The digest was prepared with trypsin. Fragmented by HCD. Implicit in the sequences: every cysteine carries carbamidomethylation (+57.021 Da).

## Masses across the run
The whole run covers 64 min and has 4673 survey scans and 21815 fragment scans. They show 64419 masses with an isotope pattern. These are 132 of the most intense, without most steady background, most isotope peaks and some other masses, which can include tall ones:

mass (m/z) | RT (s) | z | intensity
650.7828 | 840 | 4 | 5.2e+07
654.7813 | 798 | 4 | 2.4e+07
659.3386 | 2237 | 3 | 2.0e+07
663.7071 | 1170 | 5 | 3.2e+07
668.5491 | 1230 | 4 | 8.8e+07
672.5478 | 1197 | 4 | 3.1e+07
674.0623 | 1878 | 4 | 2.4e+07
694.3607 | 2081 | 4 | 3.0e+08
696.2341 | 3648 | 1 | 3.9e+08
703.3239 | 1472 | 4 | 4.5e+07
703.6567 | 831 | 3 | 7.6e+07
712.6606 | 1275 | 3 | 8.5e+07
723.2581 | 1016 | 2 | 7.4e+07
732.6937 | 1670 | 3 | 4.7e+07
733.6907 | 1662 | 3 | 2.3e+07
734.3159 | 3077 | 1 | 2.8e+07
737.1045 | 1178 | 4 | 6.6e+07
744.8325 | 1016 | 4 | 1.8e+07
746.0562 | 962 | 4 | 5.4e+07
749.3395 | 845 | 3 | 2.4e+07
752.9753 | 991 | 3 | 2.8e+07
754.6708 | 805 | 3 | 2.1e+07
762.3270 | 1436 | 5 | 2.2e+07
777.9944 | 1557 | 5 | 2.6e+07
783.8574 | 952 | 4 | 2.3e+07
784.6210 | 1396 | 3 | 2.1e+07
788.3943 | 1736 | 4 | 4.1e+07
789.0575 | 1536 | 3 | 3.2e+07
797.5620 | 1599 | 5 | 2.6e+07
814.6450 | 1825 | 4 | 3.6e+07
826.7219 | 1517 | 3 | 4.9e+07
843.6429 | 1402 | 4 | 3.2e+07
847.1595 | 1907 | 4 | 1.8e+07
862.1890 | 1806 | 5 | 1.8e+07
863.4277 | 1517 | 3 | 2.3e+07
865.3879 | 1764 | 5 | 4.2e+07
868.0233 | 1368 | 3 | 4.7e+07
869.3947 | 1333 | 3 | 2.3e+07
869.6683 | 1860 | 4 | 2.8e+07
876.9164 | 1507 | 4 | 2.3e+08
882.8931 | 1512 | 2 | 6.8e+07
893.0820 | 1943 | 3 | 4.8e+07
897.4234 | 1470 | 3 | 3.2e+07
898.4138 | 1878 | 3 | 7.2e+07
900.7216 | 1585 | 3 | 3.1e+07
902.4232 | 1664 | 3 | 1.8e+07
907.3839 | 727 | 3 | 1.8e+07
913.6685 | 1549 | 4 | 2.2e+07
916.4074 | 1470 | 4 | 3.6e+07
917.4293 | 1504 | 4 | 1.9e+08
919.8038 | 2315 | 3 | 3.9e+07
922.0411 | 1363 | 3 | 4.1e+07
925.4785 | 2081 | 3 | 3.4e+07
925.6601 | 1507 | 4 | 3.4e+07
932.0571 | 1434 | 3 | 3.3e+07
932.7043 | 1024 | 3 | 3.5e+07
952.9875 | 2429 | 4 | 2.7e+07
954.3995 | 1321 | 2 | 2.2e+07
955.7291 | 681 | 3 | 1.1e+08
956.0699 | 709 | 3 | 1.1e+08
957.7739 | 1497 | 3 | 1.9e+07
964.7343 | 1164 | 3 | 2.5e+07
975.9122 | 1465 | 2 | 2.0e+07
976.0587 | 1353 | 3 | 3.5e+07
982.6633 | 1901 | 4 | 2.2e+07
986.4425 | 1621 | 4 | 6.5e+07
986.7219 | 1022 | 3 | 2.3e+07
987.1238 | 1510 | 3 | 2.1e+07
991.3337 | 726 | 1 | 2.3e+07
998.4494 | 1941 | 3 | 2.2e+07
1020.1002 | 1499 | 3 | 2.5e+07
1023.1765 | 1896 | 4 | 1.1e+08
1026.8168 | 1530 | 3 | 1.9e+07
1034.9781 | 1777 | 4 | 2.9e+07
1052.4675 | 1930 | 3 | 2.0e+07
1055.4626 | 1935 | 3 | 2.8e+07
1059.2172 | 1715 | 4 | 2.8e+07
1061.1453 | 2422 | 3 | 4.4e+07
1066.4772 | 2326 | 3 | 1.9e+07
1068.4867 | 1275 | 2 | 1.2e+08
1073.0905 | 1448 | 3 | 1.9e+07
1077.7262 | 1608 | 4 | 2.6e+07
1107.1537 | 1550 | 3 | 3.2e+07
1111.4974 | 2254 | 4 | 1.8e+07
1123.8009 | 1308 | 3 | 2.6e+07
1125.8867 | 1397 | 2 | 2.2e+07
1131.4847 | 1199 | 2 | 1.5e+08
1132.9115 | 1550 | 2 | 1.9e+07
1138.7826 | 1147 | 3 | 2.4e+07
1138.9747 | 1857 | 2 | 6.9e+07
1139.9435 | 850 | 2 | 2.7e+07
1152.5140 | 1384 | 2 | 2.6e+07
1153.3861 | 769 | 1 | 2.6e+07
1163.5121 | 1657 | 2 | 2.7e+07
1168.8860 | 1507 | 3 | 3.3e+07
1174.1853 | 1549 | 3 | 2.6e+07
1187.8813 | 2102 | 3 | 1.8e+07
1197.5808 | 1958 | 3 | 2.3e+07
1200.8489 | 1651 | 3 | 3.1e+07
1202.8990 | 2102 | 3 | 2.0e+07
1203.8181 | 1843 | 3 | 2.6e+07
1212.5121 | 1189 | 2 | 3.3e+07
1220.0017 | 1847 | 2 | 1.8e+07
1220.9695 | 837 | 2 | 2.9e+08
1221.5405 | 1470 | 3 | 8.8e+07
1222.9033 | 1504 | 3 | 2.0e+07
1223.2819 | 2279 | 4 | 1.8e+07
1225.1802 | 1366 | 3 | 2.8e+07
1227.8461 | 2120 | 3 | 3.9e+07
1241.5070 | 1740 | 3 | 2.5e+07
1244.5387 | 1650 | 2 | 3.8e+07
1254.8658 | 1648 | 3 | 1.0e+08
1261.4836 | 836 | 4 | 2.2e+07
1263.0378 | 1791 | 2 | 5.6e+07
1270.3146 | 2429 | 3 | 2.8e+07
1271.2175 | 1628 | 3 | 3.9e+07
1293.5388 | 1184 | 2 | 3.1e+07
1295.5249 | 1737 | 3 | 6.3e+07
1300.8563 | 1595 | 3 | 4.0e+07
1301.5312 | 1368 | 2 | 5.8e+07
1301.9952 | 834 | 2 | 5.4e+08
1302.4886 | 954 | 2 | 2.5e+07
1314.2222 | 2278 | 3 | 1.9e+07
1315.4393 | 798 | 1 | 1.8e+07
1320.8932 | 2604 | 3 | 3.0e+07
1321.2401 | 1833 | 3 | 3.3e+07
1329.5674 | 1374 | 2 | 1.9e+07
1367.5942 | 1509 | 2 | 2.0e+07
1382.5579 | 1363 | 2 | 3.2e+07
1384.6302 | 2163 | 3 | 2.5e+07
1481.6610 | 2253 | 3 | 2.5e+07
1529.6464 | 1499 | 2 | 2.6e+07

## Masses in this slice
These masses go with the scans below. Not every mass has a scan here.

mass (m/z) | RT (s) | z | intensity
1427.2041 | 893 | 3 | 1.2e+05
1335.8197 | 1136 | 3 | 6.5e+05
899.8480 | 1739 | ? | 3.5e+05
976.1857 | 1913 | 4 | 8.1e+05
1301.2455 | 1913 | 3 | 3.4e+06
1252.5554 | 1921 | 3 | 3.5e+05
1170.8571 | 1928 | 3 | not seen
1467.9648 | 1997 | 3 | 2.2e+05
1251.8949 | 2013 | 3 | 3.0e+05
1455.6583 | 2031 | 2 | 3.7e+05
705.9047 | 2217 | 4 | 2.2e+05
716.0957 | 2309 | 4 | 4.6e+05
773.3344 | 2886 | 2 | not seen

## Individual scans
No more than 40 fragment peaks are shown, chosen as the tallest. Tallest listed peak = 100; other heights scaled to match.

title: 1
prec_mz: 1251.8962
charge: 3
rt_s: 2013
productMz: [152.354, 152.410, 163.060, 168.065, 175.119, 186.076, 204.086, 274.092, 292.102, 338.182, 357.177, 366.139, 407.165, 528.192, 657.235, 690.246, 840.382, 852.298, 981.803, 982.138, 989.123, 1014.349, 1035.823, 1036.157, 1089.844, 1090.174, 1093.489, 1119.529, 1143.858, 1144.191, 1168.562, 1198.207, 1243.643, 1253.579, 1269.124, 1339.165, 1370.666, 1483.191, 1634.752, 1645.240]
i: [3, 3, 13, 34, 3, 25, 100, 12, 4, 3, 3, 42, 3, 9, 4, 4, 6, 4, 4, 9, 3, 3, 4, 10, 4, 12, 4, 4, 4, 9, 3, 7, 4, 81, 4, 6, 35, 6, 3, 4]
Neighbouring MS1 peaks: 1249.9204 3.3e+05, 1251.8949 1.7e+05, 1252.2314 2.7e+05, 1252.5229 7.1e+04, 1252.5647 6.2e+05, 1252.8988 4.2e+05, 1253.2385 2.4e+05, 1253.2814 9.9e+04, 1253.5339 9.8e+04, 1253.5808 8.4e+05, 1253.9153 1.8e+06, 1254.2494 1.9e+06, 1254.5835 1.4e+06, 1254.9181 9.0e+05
Sequences that fit: unidentified

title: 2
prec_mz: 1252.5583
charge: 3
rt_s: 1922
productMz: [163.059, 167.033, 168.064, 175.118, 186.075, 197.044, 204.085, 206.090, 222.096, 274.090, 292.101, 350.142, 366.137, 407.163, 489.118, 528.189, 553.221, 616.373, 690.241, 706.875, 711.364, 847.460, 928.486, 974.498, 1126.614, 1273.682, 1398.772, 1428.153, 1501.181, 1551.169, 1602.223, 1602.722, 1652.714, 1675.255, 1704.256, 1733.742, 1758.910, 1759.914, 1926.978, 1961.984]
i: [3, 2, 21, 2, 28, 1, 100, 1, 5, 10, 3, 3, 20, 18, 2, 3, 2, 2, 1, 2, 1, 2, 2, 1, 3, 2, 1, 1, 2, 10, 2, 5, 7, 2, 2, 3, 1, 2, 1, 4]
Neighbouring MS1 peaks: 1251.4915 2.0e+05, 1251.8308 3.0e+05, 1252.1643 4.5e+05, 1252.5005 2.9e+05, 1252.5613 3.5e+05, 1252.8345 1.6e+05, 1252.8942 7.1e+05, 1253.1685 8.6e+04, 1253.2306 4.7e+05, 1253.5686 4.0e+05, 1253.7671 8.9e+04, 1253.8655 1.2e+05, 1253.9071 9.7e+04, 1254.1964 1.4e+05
Sequences that fit:
1) N[+1995.7301]GSGAVFPVAGADVQTLR as its M+1 isotope [0.90]
Annotation:
oxonium HexNAc: 204.085
oxonium HexNAc-H2O: 186.075
oxonium HexNAc-2H2O: 168.064
oxonium HexHexNAc: 366.137
oxonium NeuAc-H2O: 274.090
Y1: 1961.984
oxonium Hex2HexNAc: 528.189
oxonium NeuAc: 292.101
y11: 1126.614
y5: 616.373
y12: 1273.682
y1: 175.118
Y0 M+1: 1759.914
Y0: 1758.910

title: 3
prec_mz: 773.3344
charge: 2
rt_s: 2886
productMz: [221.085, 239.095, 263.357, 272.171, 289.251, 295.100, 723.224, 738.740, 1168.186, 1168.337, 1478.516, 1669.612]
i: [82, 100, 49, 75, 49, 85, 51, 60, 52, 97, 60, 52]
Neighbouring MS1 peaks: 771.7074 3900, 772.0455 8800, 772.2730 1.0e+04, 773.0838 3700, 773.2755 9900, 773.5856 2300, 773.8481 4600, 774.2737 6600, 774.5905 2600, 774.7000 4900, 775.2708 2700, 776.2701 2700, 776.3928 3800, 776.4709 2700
Sequences that fit:
1) MSAFDM[+15.9949]SHGFFPR [0.45]
2) M[+15.9949]SAFDMSHGFFPR [0.15]
Localization is not certain.
Annotation for the first candidate:
y2: 272.171

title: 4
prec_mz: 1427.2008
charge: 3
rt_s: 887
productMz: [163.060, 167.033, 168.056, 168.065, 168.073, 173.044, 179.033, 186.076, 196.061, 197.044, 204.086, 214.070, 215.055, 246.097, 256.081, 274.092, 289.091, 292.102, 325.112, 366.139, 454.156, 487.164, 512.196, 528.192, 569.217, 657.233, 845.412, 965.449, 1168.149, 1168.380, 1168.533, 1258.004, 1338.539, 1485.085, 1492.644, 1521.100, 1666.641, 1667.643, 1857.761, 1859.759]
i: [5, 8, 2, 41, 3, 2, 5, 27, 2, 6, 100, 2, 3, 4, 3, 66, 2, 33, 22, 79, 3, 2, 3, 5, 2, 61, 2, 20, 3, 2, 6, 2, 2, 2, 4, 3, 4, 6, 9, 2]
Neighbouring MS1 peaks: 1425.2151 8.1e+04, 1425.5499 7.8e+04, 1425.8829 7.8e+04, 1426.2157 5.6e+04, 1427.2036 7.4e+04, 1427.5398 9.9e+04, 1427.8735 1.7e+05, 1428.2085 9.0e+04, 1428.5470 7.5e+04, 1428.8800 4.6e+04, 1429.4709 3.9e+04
Sequences that fit: no peptide assigned

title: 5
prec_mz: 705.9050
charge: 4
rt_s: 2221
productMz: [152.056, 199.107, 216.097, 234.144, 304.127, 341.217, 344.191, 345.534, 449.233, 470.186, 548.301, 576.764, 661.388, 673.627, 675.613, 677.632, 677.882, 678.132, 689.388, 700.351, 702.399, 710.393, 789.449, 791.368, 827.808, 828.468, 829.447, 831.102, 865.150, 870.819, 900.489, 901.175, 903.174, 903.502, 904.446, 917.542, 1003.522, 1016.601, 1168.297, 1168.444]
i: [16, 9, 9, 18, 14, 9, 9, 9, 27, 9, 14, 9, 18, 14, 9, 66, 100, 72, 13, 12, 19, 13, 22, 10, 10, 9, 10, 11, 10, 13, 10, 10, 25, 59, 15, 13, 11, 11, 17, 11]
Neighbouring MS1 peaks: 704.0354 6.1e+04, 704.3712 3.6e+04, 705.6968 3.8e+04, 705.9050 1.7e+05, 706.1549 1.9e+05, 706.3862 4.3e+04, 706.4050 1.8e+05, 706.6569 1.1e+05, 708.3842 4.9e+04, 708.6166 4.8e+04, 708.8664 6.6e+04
Sequences that fit:
1) IPEDQHALLVKYQGLVVKQLVSQSK [0.99]
Annotation:
y24++++ M+1: 677.882
y24++++ M+2: 678.132
y24++++: 677.632
y24+++ M+1: 903.502
y4: 449.233
y24+++: 903.174
y7: 789.449
y2: 234.144
y6: 661.388
b8: 904.446
y5: 548.301
y8: 917.542
y23+++: 870.819
y9: 1016.601
y22+++: 827.808
b7: 791.368
PEDQ internal: 470.186
y3-H2O: 344.191
QLV internal: 341.217

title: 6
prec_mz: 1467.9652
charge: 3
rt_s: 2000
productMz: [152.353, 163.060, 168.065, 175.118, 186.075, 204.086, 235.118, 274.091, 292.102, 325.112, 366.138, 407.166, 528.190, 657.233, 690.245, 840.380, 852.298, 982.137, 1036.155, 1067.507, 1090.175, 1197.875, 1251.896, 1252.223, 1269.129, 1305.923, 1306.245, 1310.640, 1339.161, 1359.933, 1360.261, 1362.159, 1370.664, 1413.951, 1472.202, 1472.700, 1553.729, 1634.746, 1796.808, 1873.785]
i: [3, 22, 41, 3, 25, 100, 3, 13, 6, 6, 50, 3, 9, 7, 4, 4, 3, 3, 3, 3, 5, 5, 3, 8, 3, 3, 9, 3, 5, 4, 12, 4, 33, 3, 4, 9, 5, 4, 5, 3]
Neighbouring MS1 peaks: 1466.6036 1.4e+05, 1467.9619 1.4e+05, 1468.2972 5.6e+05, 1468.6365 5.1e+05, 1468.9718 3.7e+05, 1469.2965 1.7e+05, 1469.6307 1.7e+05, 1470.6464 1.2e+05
Sequences that fit: unidentified

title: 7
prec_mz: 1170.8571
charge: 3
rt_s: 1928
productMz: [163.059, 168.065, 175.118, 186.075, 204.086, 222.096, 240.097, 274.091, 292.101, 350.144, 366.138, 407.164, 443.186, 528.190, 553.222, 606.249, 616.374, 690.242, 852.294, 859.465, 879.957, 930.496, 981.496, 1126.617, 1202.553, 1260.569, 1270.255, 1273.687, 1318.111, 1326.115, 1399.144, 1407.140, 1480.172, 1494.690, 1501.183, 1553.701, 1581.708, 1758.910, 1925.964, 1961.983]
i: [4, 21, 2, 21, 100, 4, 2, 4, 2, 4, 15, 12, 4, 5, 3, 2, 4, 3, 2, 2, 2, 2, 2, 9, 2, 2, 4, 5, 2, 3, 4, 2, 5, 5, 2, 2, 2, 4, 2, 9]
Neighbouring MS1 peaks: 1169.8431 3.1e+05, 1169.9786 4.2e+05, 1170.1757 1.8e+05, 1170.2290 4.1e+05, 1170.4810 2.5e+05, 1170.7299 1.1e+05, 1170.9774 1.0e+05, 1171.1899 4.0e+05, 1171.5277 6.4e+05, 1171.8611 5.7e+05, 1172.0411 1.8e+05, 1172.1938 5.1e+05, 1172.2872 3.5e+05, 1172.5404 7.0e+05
Sequences that fit:
1) N[+1751.6242]GSGAVFPVAGADVQTLR [0.90]
Annotation:
oxonium HexNAc: 204.086
oxonium HexNAc-H2O: 186.075
oxonium HexNAc-2H2O: 168.065
oxonium HexHexNAc: 366.138
y11: 1126.617
Y1: 1961.983
y12: 1273.687
oxonium Hex2HexNAc: 528.190
oxonium NeuAc-H2O: 274.091
y5: 616.374
Y0: 1758.910
Y5++: 1326.115
Y1++: 981.496
y9: 930.496
y1: 175.118
oxonium NeuAc: 292.101
y8: 859.465
Y0++: 879.957

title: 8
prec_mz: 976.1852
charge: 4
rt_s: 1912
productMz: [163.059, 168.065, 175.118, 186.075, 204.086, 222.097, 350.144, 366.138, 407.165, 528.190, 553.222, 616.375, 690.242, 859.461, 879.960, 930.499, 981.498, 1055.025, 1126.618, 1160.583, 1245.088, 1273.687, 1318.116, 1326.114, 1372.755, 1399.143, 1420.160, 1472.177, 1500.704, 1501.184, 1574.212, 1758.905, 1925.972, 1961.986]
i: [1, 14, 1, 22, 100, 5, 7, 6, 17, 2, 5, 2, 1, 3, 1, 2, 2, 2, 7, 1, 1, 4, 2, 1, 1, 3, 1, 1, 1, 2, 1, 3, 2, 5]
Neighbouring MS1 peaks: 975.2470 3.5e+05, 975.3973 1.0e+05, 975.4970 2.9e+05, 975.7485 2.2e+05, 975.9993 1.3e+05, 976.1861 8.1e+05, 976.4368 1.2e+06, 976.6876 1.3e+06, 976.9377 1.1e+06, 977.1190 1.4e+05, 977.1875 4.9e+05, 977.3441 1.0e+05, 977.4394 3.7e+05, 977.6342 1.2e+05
Sequences that fit:
1) NGSGAVFPVAGADVQTLR with an N-glycan of about 2143 Da, composition not settled [0.90]
Annotation:
oxonium HexNAc: 204.086
oxonium HexNAc-H2O: 186.075
oxonium HexNAc-2H2O: 168.065
y11: 1126.618
oxonium HexHexNAc: 366.138
Y1: 1961.986
y12: 1273.687
Y0: 1758.905
y8: 859.461
oxonium Hex2HexNAc: 528.190
y5: 616.375
y9: 930.499
Y1++: 981.498
y1: 175.118
y13: 1372.755
Y4++: 1245.088
Y5++: 1326.114
Y0++: 879.960

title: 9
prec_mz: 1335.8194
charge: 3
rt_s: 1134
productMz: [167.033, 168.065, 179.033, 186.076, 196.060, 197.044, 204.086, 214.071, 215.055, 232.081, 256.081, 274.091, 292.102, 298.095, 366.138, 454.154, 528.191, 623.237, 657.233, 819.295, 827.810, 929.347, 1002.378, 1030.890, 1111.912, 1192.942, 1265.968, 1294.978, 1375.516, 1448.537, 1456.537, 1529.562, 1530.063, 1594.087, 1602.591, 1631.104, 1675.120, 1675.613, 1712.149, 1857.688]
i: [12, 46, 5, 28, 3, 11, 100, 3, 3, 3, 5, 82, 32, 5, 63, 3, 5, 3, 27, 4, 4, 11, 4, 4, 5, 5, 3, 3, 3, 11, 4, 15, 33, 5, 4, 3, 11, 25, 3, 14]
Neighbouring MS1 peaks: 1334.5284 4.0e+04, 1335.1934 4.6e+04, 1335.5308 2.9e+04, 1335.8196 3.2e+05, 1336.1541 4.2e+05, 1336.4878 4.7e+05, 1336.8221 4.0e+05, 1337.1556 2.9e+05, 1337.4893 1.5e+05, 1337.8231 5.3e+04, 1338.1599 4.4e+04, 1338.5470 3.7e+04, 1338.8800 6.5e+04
Sequences that fit:
1) CHEGN[+2350.8304]GTFECGACR [0.90]
Annotation:
oxonium HexNAc: 204.086
oxonium NeuAc-H2O: 274.091
oxonium HexHexNAc: 366.138
oxonium HexNAc-2H2O: 168.065
oxonium NeuAc: 292.102
oxonium HexNAc-H2O: 186.076
oxonium HexHexNAcNeuAc: 657.233
Y1: 1857.688
Y1++: 929.347
oxonium Hex2HexNAc: 528.191
Y4++: 1192.942
b2: 298.095
Y3++: 1111.912
Y2++: 1030.890
Y1+Fuc++: 1002.378
Y0++: 827.810
y5: 623.237
b3++: 214.071

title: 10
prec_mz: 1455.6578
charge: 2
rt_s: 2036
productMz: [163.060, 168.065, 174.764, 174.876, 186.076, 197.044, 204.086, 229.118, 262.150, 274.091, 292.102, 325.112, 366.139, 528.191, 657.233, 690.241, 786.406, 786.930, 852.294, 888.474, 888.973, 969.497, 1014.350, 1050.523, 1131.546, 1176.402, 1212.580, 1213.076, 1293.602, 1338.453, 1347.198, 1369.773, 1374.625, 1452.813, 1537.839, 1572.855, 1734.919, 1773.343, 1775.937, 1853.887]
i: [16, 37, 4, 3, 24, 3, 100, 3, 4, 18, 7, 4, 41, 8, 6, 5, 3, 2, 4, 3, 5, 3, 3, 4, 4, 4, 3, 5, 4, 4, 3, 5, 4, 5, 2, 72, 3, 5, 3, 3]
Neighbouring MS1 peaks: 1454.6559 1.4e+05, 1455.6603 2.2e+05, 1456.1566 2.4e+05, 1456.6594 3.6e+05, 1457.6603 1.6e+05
Sequences that fit: no peptide assigned

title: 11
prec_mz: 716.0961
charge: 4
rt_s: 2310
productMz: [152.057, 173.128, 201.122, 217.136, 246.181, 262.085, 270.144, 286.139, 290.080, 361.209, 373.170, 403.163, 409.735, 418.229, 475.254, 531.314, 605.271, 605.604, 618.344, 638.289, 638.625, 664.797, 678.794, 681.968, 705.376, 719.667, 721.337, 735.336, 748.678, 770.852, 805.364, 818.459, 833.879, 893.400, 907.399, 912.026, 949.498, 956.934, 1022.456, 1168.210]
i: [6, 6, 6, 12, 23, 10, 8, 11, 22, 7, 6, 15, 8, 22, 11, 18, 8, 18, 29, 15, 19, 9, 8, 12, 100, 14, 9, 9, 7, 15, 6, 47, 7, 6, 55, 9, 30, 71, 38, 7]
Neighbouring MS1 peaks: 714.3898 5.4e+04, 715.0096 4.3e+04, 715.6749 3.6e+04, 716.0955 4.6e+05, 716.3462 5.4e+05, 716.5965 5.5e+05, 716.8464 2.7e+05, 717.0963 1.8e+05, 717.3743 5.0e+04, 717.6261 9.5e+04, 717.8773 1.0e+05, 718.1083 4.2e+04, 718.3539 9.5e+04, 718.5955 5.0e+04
Sequences that fit:
1) CELAFLHTSHCLASGEVMISSLGDVK [0.99]
Annotation:
y7: 705.376
b17++: 956.934
b16++: 907.399
y8: 818.459
b18++: 1022.456
y9: 949.498
y6: 618.344
y2: 246.181
y4: 418.229
b2: 290.080
b17+++ M+1: 638.625
y5: 531.314
b13++: 770.852
b17+++: 638.289
b3: 403.163
b19+++: 719.667
b18+++: 681.968
y9++: 475.254
GEV internal: 286.139
a2: 262.085
b12++: 735.336
b16+++: 605.271
b11++: 678.794
y8++: 409.735
b15-H2O++: 833.879
b20+++: 748.678
y3: 361.209
IS-CO internal: 173.128
b14-H2O++: 805.364
IS internal: 201.122
SGEV internal: 373.170

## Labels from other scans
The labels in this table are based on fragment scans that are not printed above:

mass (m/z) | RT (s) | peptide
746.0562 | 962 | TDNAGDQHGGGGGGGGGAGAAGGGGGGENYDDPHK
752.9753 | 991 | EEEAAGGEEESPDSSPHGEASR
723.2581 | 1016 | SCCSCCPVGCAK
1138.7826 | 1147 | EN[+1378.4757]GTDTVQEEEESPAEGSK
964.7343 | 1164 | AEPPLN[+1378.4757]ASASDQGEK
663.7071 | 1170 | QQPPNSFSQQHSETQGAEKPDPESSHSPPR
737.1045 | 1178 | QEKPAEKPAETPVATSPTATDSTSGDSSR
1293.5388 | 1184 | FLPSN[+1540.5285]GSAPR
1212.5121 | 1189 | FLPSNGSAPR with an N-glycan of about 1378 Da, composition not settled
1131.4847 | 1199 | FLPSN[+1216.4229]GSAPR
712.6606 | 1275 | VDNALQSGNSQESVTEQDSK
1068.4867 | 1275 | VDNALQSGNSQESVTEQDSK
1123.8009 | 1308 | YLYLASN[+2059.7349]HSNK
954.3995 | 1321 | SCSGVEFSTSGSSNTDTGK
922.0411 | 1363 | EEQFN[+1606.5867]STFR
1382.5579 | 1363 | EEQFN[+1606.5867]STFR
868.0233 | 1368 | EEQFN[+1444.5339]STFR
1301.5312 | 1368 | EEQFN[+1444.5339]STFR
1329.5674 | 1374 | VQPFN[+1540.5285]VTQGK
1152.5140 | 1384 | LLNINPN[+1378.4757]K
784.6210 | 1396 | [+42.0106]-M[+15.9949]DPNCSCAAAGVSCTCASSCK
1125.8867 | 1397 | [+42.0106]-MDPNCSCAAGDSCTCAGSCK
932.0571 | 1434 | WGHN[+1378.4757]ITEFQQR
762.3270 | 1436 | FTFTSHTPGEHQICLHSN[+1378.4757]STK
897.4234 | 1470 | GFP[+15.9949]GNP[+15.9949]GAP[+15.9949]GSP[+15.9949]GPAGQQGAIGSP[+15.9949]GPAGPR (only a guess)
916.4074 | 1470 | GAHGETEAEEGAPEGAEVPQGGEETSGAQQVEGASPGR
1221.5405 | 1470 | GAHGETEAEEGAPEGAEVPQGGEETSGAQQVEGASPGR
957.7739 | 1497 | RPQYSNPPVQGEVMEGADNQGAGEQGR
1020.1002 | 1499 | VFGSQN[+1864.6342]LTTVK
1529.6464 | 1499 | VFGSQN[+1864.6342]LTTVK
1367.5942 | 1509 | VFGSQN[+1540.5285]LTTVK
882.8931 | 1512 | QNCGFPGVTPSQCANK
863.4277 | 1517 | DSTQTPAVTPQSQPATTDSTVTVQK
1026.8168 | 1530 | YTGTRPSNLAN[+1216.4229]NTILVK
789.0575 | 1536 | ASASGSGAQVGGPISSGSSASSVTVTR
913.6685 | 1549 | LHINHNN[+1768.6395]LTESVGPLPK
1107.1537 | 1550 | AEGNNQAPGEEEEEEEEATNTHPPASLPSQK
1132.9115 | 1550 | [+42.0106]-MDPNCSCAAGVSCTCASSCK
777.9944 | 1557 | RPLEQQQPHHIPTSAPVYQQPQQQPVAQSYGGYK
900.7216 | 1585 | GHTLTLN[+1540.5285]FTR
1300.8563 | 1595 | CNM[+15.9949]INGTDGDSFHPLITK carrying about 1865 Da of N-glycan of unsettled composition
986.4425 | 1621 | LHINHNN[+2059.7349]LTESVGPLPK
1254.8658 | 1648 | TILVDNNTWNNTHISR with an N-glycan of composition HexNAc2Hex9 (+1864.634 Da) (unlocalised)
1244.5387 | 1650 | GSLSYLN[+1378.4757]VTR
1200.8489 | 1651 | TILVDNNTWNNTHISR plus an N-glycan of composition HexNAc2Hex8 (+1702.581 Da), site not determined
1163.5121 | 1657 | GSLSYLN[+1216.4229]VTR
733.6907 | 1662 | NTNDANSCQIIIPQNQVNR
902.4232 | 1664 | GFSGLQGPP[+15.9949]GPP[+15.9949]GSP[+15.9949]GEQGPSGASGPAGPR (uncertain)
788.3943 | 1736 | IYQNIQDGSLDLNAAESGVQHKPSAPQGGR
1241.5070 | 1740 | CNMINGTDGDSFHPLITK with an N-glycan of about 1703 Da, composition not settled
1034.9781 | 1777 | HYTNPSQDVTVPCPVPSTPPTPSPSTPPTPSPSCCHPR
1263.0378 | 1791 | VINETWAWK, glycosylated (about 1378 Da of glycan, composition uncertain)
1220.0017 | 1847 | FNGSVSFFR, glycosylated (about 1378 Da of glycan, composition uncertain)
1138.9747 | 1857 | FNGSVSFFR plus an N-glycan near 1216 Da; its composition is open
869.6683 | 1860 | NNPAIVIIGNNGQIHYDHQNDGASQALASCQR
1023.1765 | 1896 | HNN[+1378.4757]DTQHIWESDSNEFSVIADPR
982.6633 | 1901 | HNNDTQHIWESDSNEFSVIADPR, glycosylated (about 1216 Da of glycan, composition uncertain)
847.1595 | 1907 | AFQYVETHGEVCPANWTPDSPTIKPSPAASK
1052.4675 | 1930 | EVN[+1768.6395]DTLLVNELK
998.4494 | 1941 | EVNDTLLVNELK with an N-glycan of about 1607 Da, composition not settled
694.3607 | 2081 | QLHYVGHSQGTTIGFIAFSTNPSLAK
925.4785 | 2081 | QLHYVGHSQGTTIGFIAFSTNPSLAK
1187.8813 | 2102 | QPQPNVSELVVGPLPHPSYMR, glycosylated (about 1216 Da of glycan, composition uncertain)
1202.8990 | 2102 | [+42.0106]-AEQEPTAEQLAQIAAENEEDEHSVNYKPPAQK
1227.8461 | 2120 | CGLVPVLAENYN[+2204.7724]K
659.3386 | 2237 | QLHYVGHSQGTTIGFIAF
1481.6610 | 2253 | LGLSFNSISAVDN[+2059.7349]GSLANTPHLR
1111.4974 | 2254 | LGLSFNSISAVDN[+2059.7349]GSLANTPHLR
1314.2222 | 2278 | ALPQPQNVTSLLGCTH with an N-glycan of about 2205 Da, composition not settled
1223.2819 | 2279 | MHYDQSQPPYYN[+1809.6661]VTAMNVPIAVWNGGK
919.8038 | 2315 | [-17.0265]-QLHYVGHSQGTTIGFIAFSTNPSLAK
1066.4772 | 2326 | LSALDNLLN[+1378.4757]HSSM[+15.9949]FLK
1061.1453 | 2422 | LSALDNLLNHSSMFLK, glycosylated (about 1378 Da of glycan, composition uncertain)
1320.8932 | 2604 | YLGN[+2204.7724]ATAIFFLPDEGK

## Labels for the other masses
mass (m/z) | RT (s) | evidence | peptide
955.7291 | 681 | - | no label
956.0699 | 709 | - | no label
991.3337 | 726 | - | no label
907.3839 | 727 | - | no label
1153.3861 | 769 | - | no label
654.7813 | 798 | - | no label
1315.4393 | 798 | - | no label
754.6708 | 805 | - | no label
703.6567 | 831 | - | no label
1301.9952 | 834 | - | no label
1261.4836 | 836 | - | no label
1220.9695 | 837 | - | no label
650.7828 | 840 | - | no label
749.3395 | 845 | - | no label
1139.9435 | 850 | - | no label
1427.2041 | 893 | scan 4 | no label
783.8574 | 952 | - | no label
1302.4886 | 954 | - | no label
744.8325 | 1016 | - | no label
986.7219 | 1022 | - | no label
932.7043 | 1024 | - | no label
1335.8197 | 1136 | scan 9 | CHEGN[+2350.8304]GTFECGACR
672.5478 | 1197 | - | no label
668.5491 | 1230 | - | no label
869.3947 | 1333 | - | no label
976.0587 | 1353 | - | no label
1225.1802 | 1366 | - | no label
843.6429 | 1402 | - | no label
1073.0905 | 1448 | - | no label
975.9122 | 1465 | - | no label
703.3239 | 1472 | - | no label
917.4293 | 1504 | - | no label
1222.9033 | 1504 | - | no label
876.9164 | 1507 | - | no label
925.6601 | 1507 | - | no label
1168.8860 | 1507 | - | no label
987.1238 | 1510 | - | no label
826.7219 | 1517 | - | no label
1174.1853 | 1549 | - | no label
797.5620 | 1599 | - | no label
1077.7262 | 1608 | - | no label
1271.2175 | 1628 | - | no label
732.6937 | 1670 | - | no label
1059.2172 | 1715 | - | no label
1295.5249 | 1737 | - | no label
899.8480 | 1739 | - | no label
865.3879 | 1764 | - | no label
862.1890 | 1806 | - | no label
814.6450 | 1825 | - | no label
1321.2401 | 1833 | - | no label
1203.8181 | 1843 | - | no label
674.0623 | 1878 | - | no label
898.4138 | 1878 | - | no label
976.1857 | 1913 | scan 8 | NGSGAVFPVAGADVQTLR with an N-glycan of about 2143 Da, composition not settled
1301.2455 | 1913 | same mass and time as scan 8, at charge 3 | NGSGAVFPVAGADVQTLR plus an N-glycan near 2143 Da; its composition is open
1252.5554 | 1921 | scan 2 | N[+1995.7301]GSGAVFPVAGADVQTLR as its M+1 isotope
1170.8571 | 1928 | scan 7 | N[+1751.6242]GSGAVFPVAGADVQTLR
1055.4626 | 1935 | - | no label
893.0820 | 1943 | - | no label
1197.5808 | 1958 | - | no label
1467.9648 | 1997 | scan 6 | no label
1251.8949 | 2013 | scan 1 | no label
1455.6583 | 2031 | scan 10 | no label
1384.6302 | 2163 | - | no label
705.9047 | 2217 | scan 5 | IPEDQHALLVKYQGLVVKQLVSQSK
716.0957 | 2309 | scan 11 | CELAFLHTSHCLASGEVMISSLGDVK
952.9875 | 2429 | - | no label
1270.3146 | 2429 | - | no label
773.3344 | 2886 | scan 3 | MSAFDM[+15.9949]SHGFFPR (only a guess)
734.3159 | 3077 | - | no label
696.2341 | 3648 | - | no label